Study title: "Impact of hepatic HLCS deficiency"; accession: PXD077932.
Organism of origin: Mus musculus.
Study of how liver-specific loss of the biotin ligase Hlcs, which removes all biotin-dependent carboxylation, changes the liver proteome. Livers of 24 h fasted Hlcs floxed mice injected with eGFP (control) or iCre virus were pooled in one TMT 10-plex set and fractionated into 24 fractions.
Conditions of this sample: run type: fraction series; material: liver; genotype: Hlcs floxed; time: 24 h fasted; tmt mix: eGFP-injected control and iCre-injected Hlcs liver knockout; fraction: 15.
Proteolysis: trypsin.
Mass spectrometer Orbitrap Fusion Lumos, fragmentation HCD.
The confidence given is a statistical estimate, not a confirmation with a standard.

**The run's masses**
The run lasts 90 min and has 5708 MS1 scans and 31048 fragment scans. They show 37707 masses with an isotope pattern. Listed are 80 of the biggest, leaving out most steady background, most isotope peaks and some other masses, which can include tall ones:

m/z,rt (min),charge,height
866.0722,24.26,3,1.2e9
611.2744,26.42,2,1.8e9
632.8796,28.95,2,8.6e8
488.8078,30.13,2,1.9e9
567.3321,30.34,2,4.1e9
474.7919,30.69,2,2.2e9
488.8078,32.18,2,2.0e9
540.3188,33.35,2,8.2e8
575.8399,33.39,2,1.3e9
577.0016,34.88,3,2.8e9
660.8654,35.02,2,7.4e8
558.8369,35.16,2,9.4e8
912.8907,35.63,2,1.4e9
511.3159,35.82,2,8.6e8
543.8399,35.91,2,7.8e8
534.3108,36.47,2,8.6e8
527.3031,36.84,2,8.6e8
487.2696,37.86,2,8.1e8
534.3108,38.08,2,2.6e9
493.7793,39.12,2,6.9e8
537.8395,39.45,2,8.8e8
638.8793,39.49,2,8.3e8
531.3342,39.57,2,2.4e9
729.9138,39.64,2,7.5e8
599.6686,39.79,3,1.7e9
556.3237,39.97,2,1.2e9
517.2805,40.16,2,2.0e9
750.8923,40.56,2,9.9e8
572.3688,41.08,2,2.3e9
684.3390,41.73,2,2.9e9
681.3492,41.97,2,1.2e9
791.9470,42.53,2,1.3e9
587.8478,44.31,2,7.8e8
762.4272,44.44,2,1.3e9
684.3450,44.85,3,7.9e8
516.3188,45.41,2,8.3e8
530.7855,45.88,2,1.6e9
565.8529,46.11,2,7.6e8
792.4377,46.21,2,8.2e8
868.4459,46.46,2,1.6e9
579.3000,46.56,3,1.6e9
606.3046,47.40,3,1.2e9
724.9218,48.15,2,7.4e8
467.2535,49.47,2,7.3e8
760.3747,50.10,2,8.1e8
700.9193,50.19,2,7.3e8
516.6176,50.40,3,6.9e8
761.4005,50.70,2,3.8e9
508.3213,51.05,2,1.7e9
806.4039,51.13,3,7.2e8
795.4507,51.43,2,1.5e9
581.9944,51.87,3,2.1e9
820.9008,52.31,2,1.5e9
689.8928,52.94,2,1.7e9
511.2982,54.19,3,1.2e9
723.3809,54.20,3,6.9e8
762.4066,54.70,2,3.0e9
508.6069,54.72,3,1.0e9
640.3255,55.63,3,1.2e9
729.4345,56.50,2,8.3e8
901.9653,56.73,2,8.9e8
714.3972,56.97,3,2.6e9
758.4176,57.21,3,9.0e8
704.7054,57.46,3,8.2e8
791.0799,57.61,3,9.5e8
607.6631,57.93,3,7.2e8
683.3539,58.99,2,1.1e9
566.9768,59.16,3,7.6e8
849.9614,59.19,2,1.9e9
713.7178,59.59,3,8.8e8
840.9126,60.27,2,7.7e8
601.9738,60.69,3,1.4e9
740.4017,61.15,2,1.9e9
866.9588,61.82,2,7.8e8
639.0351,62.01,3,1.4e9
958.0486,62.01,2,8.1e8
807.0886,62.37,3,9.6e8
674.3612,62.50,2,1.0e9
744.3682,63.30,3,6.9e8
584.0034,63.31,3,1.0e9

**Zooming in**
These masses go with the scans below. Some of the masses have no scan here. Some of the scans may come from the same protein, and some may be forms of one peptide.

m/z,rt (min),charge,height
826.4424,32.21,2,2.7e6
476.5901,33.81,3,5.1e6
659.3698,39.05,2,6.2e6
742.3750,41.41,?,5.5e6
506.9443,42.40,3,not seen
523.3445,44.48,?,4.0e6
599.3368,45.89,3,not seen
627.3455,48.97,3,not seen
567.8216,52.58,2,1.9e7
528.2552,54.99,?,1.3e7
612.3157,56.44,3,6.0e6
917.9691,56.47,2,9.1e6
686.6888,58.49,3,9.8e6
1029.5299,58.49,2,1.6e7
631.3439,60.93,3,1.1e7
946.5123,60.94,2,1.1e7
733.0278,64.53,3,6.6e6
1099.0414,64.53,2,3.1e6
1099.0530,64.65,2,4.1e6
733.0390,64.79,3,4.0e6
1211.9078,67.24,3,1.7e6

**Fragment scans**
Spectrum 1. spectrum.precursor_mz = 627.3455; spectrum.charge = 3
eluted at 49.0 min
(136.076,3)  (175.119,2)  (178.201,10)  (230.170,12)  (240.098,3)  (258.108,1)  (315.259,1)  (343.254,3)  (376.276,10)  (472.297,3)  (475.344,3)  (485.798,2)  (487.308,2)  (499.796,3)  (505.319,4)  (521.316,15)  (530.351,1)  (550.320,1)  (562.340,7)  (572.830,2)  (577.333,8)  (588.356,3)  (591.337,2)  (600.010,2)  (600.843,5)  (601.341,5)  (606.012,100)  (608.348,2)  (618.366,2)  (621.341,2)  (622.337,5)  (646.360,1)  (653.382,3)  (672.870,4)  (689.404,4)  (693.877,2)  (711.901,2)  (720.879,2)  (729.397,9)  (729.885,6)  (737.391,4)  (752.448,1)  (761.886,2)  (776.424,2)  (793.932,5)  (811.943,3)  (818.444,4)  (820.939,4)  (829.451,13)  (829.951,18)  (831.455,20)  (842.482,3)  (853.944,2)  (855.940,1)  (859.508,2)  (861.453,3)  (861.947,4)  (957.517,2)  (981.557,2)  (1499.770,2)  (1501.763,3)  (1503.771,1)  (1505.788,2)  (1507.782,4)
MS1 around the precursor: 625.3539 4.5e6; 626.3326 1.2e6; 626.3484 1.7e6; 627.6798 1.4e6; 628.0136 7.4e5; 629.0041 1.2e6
Peptide call: [TMT6plex]-LEEQLRETM[Oxidation]EK[TMT6plex]
P(correct): 0.90
Ions assigned: 230.170 cleaved tag, 315.259 a1, 343.254 b1, 376.276 y1, 472.297 b2, 487.308 y2-H2O, 499.796 b6 2+, 505.319 y2, 588.356 y3-CH4SO, 601.341 b3, 606.012 precursor-CH4SO 3+, 621.341 precursor-H2O 3+, 689.404 y4-CH4SO, 729.397 b4, 818.444 y5-CH4SO, 842.482 b5, 981.557 b6-NH3

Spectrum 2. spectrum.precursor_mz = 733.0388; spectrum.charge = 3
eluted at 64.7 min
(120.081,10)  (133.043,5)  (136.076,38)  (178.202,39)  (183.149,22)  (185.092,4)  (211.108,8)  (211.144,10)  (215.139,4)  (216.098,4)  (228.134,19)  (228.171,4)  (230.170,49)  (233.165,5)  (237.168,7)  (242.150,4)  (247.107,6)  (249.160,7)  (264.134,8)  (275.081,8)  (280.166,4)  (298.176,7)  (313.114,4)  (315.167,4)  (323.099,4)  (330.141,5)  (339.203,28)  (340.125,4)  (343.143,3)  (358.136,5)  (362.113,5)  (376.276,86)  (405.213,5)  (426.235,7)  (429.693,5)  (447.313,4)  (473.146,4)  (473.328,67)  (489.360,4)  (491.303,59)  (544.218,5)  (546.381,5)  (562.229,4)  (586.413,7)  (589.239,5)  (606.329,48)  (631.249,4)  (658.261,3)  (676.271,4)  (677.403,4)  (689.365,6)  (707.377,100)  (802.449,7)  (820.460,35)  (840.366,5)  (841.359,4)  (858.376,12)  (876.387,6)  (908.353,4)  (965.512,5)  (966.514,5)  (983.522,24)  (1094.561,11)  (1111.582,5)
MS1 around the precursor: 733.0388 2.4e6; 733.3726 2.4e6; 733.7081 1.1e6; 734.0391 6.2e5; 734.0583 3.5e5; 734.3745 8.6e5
Peptide call: VQSNC[Carbamidomethyl]SLSPIQYLTDDK[TMT6plex]
P(correct): 0.99
Ions assigned: 133.043 immonium C(cam), 136.076 immonium Y, 183.149 internal PI-CO, 185.092 internal SP, 211.108 b2-NH3, 211.144 internal PI, 215.139 internal LT, 216.098 internal QS, 228.134 b2, 230.170 cleaved tag, 242.150 internal IQ, 275.081 internal NC[Carbamidomethyl], 280.166 internal LSP-H2O, 298.176 internal LSP, 315.167 b3, 330.141 internal QSN, 339.203 internal PIQ, 362.113 internal SNC[Carbamidomethyl], 376.276 y1, 405.213 internal IQY, 426.235 internal SPIQ, 491.303 y2, 589.239 b5, 606.329 y3, 658.261 b6-H2O, 676.271 b6, 689.365 y4-H2O, 707.377 y4, 802.449 y5-H2O, 820.460 y5, 858.376 b8-H2O, 876.387 b8, 965.512 y6-H2O, 966.514 y6-H2O 13C, 983.522 y6, 1094.561 y7-NH3, 1111.582 y7

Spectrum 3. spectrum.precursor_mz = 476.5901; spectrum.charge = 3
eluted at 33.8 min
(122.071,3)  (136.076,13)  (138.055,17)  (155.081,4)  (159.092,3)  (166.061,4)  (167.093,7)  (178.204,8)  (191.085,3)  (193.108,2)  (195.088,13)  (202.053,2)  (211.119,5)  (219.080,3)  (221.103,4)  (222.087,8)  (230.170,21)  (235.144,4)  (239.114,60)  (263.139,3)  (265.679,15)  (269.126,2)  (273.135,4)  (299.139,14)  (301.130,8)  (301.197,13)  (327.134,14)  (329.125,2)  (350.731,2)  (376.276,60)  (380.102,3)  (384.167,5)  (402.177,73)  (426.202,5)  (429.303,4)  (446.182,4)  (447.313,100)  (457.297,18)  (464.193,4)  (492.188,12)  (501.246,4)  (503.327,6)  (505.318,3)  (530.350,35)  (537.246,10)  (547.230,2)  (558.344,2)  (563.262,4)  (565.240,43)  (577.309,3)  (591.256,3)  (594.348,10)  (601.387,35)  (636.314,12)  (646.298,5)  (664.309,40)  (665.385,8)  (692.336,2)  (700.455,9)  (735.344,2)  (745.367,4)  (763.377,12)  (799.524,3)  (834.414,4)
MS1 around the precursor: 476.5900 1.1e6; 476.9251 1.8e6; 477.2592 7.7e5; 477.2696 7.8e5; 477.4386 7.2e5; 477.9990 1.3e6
Peptide call: THYYVVAM[Oxidation]AK[TMT6plex]
P(correct): 0.99
Ions assigned: 136.076 immonium Y, 191.085 internal AM[Oxidation]-CO, 211.119 a2, 219.080 internal AM[Oxidation], 221.103 b2-H2O, 230.170 cleaved tag, 235.144 internal YV-CO, 239.114 b2, 263.139 internal YV, 273.135 internal HY-CO, 299.139 internal YY-CO, 301.130 internal HY, 327.134 internal YY, 376.276 y1, 384.167 b3-H2O, 402.177 b3, 426.202 internal YYV, 429.303 y2-H2O, 447.313 y2, 464.193 internal HYY, 530.350 y3-CH4SO, 537.246 a4, 547.230 b4-H2O, 563.262 internal HYYV, 565.240 b4, 594.348 y3, 601.387 y4-CH4SO, 636.314 a5, 646.298 b5-H2O, 664.309 b5, 665.385 y4, 700.455 y5-CH4SO, 745.367 b6-H2O, 763.377 b6, 799.524 y6-CH4SO, 834.414 b7

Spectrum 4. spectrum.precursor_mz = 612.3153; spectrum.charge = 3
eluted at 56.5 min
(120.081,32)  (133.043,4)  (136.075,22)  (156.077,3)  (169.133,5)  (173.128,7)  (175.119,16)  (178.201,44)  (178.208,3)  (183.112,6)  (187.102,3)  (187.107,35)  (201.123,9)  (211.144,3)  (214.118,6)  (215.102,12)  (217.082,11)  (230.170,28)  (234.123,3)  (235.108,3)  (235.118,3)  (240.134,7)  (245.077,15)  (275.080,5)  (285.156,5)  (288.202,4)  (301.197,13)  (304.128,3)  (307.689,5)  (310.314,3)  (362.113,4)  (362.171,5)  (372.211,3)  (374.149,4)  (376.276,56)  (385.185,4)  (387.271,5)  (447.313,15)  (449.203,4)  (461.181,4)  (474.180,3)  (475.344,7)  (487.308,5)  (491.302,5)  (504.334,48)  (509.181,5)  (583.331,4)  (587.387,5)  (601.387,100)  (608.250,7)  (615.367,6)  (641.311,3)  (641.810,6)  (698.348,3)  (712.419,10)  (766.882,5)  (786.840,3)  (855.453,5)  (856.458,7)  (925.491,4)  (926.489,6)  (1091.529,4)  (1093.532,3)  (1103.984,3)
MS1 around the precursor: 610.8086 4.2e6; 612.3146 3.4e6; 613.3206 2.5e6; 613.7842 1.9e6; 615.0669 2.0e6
Peptide call: DVFSC[Carbamidomethyl]NVGNLQPGAK[TMT6plex]
P(correct): 0.99
Ions assigned: 120.081 immonium F, 133.043 immonium C(cam), 187.107 a2, 214.118 internal NV, 215.102 b2, 230.170 cleaved tag, 235.108 internal FS, 275.080 internal C[Carbamidomethyl]N, 285.156 internal GNL, 301.197 y4 2+, 362.113 internal SC[Carbamidomethyl]N, 362.171 b3, 374.149 internal C[Carbamidomethyl]NV, 376.276 y1, 385.185 internal NVGN, 447.313 y2, 449.203 b4, 461.181 internal SC[Carbamidomethyl]NV, 487.308 y3-NH3, 504.334 y3, 509.181 internal FSC[Carbamidomethyl]N, 601.387 y4, 712.419 y5-NH3

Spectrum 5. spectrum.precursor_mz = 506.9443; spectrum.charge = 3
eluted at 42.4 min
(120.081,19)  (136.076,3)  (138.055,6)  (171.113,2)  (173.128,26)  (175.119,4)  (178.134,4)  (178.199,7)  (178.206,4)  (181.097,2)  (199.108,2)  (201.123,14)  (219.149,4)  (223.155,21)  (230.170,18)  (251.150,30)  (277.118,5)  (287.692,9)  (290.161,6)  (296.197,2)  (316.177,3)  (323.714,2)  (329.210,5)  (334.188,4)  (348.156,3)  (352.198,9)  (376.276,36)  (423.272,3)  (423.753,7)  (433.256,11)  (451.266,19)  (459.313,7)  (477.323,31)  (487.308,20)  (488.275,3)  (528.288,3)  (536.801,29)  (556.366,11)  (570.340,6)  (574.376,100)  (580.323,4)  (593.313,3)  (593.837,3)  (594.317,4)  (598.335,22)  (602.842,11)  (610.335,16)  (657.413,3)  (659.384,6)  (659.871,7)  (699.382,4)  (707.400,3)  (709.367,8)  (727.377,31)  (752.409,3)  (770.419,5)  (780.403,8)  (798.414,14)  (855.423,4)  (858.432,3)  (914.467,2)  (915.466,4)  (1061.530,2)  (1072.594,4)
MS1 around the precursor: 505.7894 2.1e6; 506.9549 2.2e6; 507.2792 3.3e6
Peptide call: HLTVFEAM[Oxidation]PTK[TMT6plex]
P(correct): 0.99
Ions assigned: 120.081 immonium F, 171.113 internal PT-CO, 173.128 internal TV-CO, 181.097 internal PT-H2O, 199.108 internal PT, 201.123 internal TV, 223.155 a2, 230.170 cleaved tag, 251.150 b2, 277.118 internal FE, 287.692 y3 2+, 334.188 b3-H2O, 348.156 internal FEA, 352.198 b3, 376.276 y1, 423.272 a4, 433.256 b4-H2O, 451.266 b4, 459.313 y2-H2O, 477.323 y2, 556.366 y3-H2O, 570.340 a5, 574.376 y3, 580.323 b5-H2O, 598.335 b5, 657.413 y4-CH4SO, 699.382 a6, 709.367 b6-H2O, 727.377 b6, 770.419 a7, 780.403 b7-H2O, 798.414 b7

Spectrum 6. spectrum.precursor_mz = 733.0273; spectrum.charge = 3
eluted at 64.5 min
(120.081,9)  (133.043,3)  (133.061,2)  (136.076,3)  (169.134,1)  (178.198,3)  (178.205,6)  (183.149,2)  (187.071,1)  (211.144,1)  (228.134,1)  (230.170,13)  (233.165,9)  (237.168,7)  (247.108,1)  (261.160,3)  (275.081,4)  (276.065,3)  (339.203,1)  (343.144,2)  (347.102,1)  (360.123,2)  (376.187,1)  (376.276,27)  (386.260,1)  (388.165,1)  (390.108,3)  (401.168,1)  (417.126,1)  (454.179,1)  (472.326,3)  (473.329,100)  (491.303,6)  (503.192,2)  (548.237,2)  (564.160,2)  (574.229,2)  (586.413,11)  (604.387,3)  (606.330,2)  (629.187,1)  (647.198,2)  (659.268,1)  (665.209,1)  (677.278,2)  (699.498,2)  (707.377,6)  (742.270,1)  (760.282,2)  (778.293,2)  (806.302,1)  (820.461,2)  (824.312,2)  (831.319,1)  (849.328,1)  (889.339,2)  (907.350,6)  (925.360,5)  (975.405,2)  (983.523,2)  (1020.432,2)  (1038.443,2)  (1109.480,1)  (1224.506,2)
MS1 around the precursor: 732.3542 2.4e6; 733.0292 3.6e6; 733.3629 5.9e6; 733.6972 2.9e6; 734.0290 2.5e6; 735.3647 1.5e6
Peptide call: FLDGDEM[Oxidation]TLADC[Carbamidomethyl]NLLPK[TMT6plex]
P(correct): 0.99
Ions assigned: 120.081 immonium F, 133.043 immonium C(cam), 183.149 internal LP-CO, 187.071 internal AD, 211.144 internal LP, 228.134 internal NL, 230.170 cleaved tag, 233.165 a2, 237.168 y2 2+, 261.160 b2, 275.081 internal C[Carbamidomethyl]N, 276.065 internal DC[Carbamidomethyl], 347.102 internal ADC[Carbamidomethyl], 376.187 b3, 376.276 y1, 388.165 internal C[Carbamidomethyl]NL, 390.108 internal DC[Carbamidomethyl]N, 401.168 internal LDGD, 417.126 internal DGDE, 473.329 y2, 503.192 internal DC[Carbamidomethyl]NL, 548.237 b5, 586.413 y3, 659.268 b6-H2O, 677.278 b6, 699.498 y4, 806.302 b7-H2O, 824.312 b7, 907.350 b8-H2O, 925.360 b8, 1020.432 b9-H2O, 1038.443 b9, 1109.480 b10, 1224.506 b11

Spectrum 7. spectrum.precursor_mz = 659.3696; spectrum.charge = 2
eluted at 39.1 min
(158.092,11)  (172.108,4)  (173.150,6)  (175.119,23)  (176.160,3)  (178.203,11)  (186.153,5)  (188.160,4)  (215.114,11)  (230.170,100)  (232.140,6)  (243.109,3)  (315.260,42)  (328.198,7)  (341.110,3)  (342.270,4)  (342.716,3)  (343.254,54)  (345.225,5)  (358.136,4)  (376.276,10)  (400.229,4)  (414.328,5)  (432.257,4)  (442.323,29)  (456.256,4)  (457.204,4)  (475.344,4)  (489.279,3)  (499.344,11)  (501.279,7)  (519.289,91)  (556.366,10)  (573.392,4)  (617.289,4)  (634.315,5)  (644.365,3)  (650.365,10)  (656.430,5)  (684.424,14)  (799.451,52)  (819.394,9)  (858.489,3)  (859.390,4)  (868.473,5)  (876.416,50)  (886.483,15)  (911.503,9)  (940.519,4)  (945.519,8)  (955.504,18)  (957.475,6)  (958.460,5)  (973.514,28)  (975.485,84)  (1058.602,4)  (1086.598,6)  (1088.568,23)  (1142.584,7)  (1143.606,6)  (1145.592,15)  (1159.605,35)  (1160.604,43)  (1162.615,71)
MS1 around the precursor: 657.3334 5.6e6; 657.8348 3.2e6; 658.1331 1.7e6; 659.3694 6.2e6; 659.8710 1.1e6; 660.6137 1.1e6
Peptide call: [TMT6plex]-IVGGQDSSLGR
P(correct): 0.99
Ions assigned: 158.092 y1-NH3, 175.119 y1, 215.114 y2-NH3, 230.170 cleaved tag, 232.140 y2, 243.109 internal GGQ, 315.260 a1, 328.198 y3-NH3, 343.254 b1, 345.225 y3, 358.136 internal GGQD, 414.328 a2, 432.257 y4, 442.323 b2, 499.344 b3, 501.279 y5-H2O, 519.289 y5, 556.366 b4, 617.289 y6-NH3, 634.315 y6, 650.365 precursor-H2O 2+, 656.430 a5, 684.424 b5, 799.451 b6, 819.394 y8, 858.489 a7, 859.390 y9-NH3, 868.473 b7-H2O, 876.416 y9, 886.483 b7, 945.519 a8, 955.504 b8-H2O, 957.475 y10-H2O, 958.460 y10-NH3, 973.514 b8, 975.485 y10, 1058.602 a9, 1086.598 b9

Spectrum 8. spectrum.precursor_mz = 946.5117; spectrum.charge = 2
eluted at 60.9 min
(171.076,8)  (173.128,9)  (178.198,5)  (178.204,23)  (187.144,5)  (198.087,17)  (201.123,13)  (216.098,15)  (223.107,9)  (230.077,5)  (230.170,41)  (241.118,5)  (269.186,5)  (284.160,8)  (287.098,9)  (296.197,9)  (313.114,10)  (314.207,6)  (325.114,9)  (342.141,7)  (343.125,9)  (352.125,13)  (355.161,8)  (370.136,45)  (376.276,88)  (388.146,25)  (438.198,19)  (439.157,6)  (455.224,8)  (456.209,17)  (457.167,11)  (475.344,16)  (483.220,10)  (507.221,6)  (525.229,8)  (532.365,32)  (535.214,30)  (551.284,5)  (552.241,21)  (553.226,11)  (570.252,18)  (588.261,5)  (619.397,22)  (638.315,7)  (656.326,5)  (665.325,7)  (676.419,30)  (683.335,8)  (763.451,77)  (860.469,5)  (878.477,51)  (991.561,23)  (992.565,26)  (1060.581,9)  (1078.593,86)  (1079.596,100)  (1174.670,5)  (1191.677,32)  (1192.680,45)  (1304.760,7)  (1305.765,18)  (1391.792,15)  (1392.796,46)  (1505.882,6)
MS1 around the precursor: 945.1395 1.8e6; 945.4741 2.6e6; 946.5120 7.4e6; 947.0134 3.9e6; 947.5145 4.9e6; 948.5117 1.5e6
Peptide call: GDNTISLISIDSGSGVK[TMT6plex]
P(correct): 0.99
Ions assigned: 173.128 internal IS-CO, 198.087 internal NT-H2O, 201.123 internal IS, 216.098 internal NT, 230.077 internal DN, 230.170 cleaved tag, 287.098 b3, 296.197 internal ISL-H2O, 314.207 internal ISL, 370.136 b4-H2O, 376.276 y1, 388.146 b4, 475.344 y2, 483.220 b5-H2O, 532.365 y3, 570.252 b6-H2O, 588.261 b6, 619.397 y4, 676.419 y5, 683.335 b7-H2O, 763.451 y6, 860.469 y7-H2O, 878.477 y7, 991.561 y8, 992.565 y8 13C, 1060.581 y9-H2O, 1078.593 y9, 1079.596 y9 13C, 1191.677 y10, 1192.680 y10 13C, 1304.760 y11, 1391.792 y12

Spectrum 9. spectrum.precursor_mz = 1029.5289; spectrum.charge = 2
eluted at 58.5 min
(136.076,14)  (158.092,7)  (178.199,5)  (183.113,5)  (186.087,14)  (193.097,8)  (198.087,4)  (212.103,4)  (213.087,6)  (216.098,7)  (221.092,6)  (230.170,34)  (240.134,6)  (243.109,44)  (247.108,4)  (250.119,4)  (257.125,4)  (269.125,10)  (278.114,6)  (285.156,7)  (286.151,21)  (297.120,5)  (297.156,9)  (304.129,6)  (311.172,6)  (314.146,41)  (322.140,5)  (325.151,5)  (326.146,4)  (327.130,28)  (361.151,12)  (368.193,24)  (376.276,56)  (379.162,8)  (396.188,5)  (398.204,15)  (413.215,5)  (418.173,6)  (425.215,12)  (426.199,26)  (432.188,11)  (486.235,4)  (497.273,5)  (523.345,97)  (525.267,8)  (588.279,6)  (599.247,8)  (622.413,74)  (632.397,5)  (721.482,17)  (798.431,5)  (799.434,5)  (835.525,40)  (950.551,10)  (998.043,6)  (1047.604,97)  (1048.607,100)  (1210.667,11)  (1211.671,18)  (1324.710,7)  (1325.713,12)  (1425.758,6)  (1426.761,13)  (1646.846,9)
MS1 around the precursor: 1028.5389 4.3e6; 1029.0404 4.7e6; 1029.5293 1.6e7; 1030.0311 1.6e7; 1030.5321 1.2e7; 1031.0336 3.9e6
Peptide call: GANAVGYTNYPDNVVFK[TMT6plex]
P(correct): 0.99
Ions assigned: 136.076 immonium Y, 158.092 internal AN-CO, 186.087 internal AN, 193.097 internal GY-CO, 198.087 internal TN-H2O, 213.087 internal PD, 216.098 internal TN, 221.092 internal GY, 230.170 cleaved tag, 243.109 b3, 250.119 internal NY-CO, 257.125 internal ANA, 278.114 internal NY, 285.156 internal NAV, 286.151 a4, 297.120 b4-NH3, 304.129 internal GYT-H2O, 314.146 b4, 322.140 internal GYT, 327.130 internal PDN, 361.151 internal YTN-H2O, 376.276 y1, 379.162 internal YTN, 396.188 b5-NH3, 413.215 b5, 426.199 internal PDNV, 523.345 y2, 525.267 internal PDNVV, 622.413 y3, 721.482 y4, 835.525 y5, 950.551 y6, 1047.604 y7, 1048.607 y7 13C, 1210.667 y8, 1324.710 y9, 1425.758 y10

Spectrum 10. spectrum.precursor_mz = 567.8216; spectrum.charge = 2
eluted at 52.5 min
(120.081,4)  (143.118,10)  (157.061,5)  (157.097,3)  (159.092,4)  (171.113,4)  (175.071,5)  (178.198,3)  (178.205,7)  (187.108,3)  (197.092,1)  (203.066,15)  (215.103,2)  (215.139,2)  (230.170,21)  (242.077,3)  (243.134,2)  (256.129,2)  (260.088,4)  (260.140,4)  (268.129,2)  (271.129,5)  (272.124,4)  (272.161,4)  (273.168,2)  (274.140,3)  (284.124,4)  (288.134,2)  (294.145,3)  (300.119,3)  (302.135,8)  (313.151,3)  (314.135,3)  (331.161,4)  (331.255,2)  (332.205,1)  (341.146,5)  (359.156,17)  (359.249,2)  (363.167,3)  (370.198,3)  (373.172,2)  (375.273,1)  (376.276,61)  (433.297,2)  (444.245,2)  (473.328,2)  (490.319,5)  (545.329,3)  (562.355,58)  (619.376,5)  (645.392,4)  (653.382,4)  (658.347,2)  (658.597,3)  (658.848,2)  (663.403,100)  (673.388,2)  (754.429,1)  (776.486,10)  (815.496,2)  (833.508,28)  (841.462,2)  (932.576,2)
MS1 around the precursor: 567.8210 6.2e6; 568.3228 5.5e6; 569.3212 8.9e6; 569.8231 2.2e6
Peptide call: SDVGITWK[TMT6plex]
P(correct): 0.99
Ions assigned: 143.118 internal GI-CO, 157.097 internal VG, 159.092 immonium W, 171.113 internal GI, 175.071 a2, 187.108 internal DV-CO, 203.066 b2, 215.103 internal DV, 215.139 internal IT, 230.170 cleaved tag, 260.140 internal TW-CO, 272.124 internal DVG, 272.161 internal GIT, 274.140 a3, 284.124 b3-H2O, 288.134 internal TW, 302.135 b3, 331.161 a4, 341.146 b4-H2O, 359.156 b4, 359.249 y1-NH3, 376.276 y1, 545.329 y2-NH3, 562.355 y2, 645.392 y3-H2O, 663.403 y3, 776.486 y4, 815.496 y5-H2O, 833.508 y5, 932.576 y6

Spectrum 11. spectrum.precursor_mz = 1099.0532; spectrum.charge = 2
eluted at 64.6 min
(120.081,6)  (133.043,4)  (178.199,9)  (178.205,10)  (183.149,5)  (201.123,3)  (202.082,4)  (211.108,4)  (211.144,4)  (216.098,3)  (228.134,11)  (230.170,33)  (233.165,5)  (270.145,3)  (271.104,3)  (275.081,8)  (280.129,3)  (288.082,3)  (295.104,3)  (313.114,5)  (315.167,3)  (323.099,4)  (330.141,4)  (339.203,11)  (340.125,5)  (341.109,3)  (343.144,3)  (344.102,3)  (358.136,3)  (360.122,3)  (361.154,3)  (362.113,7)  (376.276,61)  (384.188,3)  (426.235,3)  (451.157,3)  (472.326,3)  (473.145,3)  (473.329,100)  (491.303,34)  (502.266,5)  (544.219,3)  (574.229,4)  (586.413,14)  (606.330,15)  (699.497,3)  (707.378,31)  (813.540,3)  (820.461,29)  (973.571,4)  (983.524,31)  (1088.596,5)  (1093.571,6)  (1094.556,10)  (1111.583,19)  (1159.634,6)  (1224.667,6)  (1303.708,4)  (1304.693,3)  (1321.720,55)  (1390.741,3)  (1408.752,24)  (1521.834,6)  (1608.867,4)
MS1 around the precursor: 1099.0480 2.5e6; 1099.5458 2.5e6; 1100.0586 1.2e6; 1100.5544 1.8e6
Same neutral mass as scan 2, at another charge and at about the same time. Shared peaks include that scan's b3, y1, y2, y3, y4, y5, y6 and y7.
Peptide call: VQSNC[Carbamidomethyl]SLSPIQYLTDDK[TMT6plex]
P(correct): 0.99
Ions assigned: 133.043 immonium C(cam), 183.149 internal PI-CO, 201.123 internal SL, 202.082 internal SN, 211.108 b2-NH3, 211.144 internal PI, 216.098 internal QS, 228.134 b2, 230.170 cleaved tag, 275.081 internal NC[Carbamidomethyl], 315.167 b3, 330.141 internal QSN, 339.203 internal PIQ, 343.144 internal C[Carbamidomethyl]SL-H2O, 344.102 internal SNC[Carbamidomethyl]-H2O, 361.154 internal C[Carbamidomethyl]SL, 362.113 internal SNC[Carbamidomethyl], 376.276 y1, 426.235 internal SPIQ, 491.303 y2, 502.266 internal PIQY, 606.330 y3, 707.378 y4, 820.461 y5, 983.524 y6, 1093.571 y7-H2O, 1094.556 y7-NH3, 1111.583 y7, 1224.667 y8, 1303.708 y9-H2O, 1304.693 y9-NH3, 1321.720 y9, 1390.741 y10-H2O, 1408.752 y10, 1521.834 y11, 1608.867 y12

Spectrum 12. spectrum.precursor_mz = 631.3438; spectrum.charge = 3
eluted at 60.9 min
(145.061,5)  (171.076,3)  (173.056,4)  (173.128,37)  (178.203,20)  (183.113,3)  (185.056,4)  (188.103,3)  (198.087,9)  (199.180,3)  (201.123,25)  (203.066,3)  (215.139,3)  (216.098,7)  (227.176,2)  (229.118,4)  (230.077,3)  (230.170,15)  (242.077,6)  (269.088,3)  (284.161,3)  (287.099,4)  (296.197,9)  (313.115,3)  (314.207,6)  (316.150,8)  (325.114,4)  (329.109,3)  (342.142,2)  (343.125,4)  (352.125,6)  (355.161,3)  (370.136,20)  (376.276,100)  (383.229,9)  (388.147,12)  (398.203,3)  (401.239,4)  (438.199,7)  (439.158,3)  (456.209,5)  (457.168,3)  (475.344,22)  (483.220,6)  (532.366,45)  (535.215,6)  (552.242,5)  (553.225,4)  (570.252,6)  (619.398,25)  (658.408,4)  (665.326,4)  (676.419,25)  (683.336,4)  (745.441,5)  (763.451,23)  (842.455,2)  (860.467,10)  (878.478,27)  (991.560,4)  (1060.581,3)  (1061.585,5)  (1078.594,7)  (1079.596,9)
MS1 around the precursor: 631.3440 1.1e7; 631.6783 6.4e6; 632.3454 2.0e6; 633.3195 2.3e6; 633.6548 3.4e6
The same neutral mass as scan 8, in a different charge state and at about the same time. Shared peaks include that scan's y2, y3, y4, y5, y6, y7, y8 and y9.
Peptide call: GDNTISLISIDSGSGVK[TMT6plex]
P(correct): 0.99
Ions assigned: 145.061 a2, 173.056 b2, 173.128 internal IS-CO, 183.113 internal IS-H2O, 185.056 internal DS-H2O, 188.103 internal NT-CO, 198.087 internal NT-H2O, 199.180 internal LI-CO, 201.123 internal IS, 203.066 internal DS, 215.139 internal TI, 216.098 internal NT, 227.176 internal LI, 229.118 internal ID, 230.077 internal DN, 230.170 cleaved tag, 269.088 b3-H2O, 287.099 b3, 296.197 internal ISL-H2O, 314.207 internal ISL, 316.150 internal SID, 370.136 b4-H2O, 376.276 y1, 388.147 b4, 401.239 internal SLIS, 475.344 y2, 483.220 b5-H2O, 532.366 y3, 570.252 b6-H2O, 619.398 y4, 658.408 y5-H2O, 676.419 y5, 683.336 b7-H2O, 745.441 y6-H2O, 763.451 y6, 860.467 y7-H2O, 878.478 y7, 991.560 y8, 1060.581 y9-H2O, 1078.594 y9, 1079.596 y9 13C

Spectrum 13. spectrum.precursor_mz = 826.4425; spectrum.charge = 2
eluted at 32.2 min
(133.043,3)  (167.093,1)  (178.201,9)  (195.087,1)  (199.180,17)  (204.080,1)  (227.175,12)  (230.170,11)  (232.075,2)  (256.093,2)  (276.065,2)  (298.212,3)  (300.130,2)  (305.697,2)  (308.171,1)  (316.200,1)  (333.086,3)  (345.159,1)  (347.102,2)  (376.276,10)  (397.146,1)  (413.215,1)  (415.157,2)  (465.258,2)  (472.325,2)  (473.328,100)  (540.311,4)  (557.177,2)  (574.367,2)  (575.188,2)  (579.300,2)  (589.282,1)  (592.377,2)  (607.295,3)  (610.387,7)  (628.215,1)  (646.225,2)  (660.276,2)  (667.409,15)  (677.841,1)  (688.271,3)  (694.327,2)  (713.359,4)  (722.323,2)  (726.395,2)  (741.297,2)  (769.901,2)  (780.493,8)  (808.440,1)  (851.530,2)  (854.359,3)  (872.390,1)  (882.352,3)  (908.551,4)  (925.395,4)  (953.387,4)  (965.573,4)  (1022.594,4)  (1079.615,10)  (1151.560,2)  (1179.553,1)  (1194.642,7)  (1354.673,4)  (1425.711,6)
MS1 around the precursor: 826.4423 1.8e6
Peptide call: IIAC[Carbamidomethyl]DGGGGALGHPK[TMT6plex]
P(correct): 0.99
Ions assigned: 133.043 immonium C(cam), 167.093 internal GH-CO, 195.087 internal GH, 199.180 a2, 204.080 internal AC[Carbamidomethyl]-CO, 227.175 b2, 230.170 cleaved tag, 232.075 internal AC[Carbamidomethyl], 276.065 internal C[Carbamidomethyl]D, 298.212 b3, 308.171 internal LGH, 333.086 internal C[Carbamidomethyl]DG, 345.159 internal IAC[Carbamidomethyl], 347.102 internal AC[Carbamidomethyl]D, 376.276 y1, 473.328 y2, 540.311 y10 2+, 592.377 y3-H2O, 610.387 y3, 667.409 y4, 677.841 y12 2+, 713.359 y13 2+, 769.901 y14 2+, 780.493 y5, 851.530 y6, 872.390 b10, 908.551 y7, 965.573 y8, 1022.594 y9, 1079.615 y10, 1151.560 a13, 1179.553 b13, 1194.642 y11, 1354.673 y12, 1425.711 y13

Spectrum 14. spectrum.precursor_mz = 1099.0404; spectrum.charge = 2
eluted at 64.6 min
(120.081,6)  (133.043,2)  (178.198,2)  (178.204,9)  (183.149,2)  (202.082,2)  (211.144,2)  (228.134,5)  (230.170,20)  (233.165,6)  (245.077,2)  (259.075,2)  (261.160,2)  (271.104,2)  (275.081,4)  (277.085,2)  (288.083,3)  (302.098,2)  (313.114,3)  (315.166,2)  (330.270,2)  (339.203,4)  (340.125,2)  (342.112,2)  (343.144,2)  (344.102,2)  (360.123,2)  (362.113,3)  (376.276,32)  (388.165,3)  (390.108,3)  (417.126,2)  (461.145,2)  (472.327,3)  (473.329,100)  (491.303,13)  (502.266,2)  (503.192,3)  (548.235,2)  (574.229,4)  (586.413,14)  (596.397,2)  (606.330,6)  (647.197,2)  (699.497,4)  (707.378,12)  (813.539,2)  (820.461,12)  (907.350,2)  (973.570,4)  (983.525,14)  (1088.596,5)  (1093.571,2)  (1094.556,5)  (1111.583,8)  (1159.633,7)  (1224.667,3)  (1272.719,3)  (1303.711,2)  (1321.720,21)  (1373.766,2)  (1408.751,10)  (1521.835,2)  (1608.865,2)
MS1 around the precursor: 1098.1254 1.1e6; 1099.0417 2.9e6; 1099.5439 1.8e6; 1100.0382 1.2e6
The same neutral mass as scan 6, in a different charge state and at about the same time. Recurring here: scan 6's b2, b5, y1, y2, y3 and y4.
Peptide call: FLDGDEM[Oxidation]TLADC[Carbamidomethyl]NLLPK[TMT6plex]
P(correct): 0.99
Ions assigned: 120.081 immonium F, 133.043 immonium C(cam), 183.149 internal LP-CO, 211.144 internal LP, 228.134 internal NL, 230.170 cleaved tag, 233.165 a2, 245.077 internal DE, 259.075 internal EM[Oxidation]-H2O, 261.160 b2, 275.081 internal C[Carbamidomethyl]N, 277.085 internal EM[Oxidation], 288.083 internal DGD, 302.098 internal GDE, 376.276 y1, 388.165 internal C[Carbamidomethyl]NL, 390.108 internal DC[Carbamidomethyl]N, 417.126 internal DGDE, 461.145 internal ADC[Carbamidomethyl]N, 473.329 y2, 503.192 internal DC[Carbamidomethyl]NL, 548.235 b5, 586.413 y3, 699.497 y4, 813.539 y5, 907.350 b8-H2O, 973.570 y6, 1088.596 y7, 1159.633 y8, 1272.719 y9, 1373.766 y10

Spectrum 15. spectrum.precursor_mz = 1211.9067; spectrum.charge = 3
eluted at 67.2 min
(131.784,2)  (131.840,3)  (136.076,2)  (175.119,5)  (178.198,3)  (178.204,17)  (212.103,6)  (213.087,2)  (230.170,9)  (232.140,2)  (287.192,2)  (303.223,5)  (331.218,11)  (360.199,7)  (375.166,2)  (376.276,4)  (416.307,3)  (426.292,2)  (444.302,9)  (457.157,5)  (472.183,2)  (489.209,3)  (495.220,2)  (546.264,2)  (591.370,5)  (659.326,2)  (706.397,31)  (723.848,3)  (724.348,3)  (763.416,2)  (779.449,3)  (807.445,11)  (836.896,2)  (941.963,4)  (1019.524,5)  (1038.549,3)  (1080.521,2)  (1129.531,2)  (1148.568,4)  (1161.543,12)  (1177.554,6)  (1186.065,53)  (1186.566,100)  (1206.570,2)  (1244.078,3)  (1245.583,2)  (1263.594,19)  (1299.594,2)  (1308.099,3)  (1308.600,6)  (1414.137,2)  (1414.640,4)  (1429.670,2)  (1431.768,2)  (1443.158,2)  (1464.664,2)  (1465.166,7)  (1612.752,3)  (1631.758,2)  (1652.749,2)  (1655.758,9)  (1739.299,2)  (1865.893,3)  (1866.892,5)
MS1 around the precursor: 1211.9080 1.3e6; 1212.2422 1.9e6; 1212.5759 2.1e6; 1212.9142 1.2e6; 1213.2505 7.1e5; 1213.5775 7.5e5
Peptide call: [TMT6plex]-TIFDTPDEDPNYNPLPEERPGGFAWGEGQR
P(correct): 0.99
Ions assigned: 136.076 immonium Y, 175.119 y1, 212.103 internal PN, 213.087 internal PD, 230.170 cleaved tag, 303.223 a1, 331.218 b1, 360.199 y3, 375.166 internal PNY, 416.307 a2, 426.292 b2-H2O, 444.302 b2, 457.157 internal PDED, 489.209 internal PNYN, 546.264 y5, 591.370 b3, 659.326 y12 2+, 706.397 b4, 723.848 y13 2+, 724.348 y13 2+ 13C, 779.449 a5, 807.445 b5, 836.896 y15 2+, 941.963 y17 2+, 1019.524 b7, 1080.521 y19 2+, 1148.568 b8, 1161.543 y11, 1177.554 y21-NH3 2+, 1186.065 y21 2+, 1186.566 y21 2+ 13C, 1245.583 b9-H2O, 1263.594 b9, 1299.594 y23-NH3 2+, 1308.099 y23 2+, 1308.600 y23 2+ 13C, 1414.137 y25 2+, 1414.640 y25 2+ 13C, 1429.670 y13-NH3, 1464.664 y26 2+, 1465.166 y26 2+ 13C, 1655.758 y15-NH3, 1865.893 y17-NH3, 1866.892 y17-NH3 13C

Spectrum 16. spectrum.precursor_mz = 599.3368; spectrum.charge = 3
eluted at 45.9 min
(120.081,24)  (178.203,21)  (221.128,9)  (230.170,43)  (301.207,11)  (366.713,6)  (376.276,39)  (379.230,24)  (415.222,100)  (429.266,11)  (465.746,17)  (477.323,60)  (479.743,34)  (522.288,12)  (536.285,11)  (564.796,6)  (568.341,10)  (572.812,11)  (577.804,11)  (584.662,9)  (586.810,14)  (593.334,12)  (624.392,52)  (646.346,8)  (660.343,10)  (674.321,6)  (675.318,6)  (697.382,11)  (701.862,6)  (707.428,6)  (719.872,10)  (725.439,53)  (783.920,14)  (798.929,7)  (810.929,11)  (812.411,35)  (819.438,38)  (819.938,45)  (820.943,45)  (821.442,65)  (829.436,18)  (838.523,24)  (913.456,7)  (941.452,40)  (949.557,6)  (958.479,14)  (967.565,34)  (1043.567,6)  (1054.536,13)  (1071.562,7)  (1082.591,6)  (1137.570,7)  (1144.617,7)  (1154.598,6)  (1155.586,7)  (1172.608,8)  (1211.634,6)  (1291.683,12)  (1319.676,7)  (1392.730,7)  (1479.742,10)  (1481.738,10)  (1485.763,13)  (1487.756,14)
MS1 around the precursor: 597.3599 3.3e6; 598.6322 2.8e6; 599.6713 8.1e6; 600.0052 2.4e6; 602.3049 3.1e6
Peptide call: [TMT6plex]-AQREDELTFTK[TMT6plex]
P(correct): 0.99
Ions assigned: 120.081 immonium F, 230.170 cleaved tag, 301.207 b1, 376.276 y1, 415.222 b5 2+, 429.266 b2, 477.323 y2, 479.743 b6 2+, 536.285 b7 2+, 568.341 b3-NH3, 577.804 b8-H2O 2+, 586.810 b8 2+, 593.334 precursor-H2O 3+, 624.392 y3, 660.343 b9 2+, 697.382 b4-NH3, 701.862 b10-H2O 2+, 707.428 y4-H2O, 725.439 y4, 812.411 b5-NH3, 829.436 b5, 838.523 y5, 941.452 b6-NH3, 949.557 y6-H2O, 958.479 b6, 967.565 y6, 1043.567 a7, 1054.536 b7-NH3, 1071.562 b7, 1082.591 y7, 1144.617 a8, 1154.598 b8-H2O, 1155.586 b8-NH3, 1172.608 b8, 1211.634 y8, 1291.683 a9, 1319.676 b9

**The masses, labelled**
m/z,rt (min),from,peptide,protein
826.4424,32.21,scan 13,IIAC[Carbamidomethyl]DGGGGALGHPK[TMT6plex],Ndufs6
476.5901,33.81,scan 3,THYYVVAM[Oxidation]AK[TMT6plex],Inhca
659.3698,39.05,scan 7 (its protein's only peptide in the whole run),[TMT6plex]-IVGGQDSSLGR,Hpn (rests on one peptide)
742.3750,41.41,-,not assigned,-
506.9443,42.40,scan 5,HLTVFEAM[Oxidation]PTK[TMT6plex],Inhca
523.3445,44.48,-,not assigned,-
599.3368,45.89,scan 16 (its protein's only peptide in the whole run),[TMT6plex]-AQREDELTFTK[TMT6plex],Plcg1 (rests on one peptide)
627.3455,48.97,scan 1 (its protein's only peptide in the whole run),[TMT6plex]-LEEQLRETM[Oxidation]EK[TMT6plex],Grpel1 (rests on one peptide)
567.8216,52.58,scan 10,SDVGITWK[TMT6plex],Inhca
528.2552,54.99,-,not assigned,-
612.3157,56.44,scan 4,DVFSC[Carbamidomethyl]NVGNLQPGAK[TMT6plex],Vwa5a
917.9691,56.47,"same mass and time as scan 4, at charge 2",DVFSC[Carbamidomethyl]NVGNLQPGAK[TMT6plex],Vwa5a
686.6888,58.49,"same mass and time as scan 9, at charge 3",GANAVGYTNYPDNVVFK[TMT6plex],Pc
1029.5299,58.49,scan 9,GANAVGYTNYPDNVVFK[TMT6plex],Pc
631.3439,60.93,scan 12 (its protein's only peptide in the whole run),GDNTISLISIDSGSGVK[TMT6plex],Hykk (rests on one peptide)
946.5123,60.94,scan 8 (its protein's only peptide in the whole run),GDNTISLISIDSGSGVK[TMT6plex],Hykk (rests on one peptide)
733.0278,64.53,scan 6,FLDGDEM[Oxidation]TLADC[Carbamidomethyl]NLLPK[TMT6plex],Clic4
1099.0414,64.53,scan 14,FLDGDEM[Oxidation]TLADC[Carbamidomethyl]NLLPK[TMT6plex],Clic4
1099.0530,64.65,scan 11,VQSNC[Carbamidomethyl]SLSPIQYLTDDK[TMT6plex],Vwa5a
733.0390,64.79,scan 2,VQSNC[Carbamidomethyl]SLSPIQYLTDDK[TMT6plex],Vwa5a
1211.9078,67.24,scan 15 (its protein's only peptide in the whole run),[TMT6plex]-TIFDTPDEDPNYNPLPEERPGGFAWGEGQR,Derl2 (rests on one peptide)

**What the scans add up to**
- Scans 2, 4 and 11: 2 peptides of von Willebrand factor A domain-containing protein 5A (Vwa5a, Q99KC8). These scans cover residues 108-122 and 195-211 of its 793 residues.
- Scans 3, 5 and 10: 3 peptides of Inhibitor of carbonic anhydrase (Inhca, Q9DBD0). These scans cover residues 112-121, 226-236 and 455-462 of its 700 residues.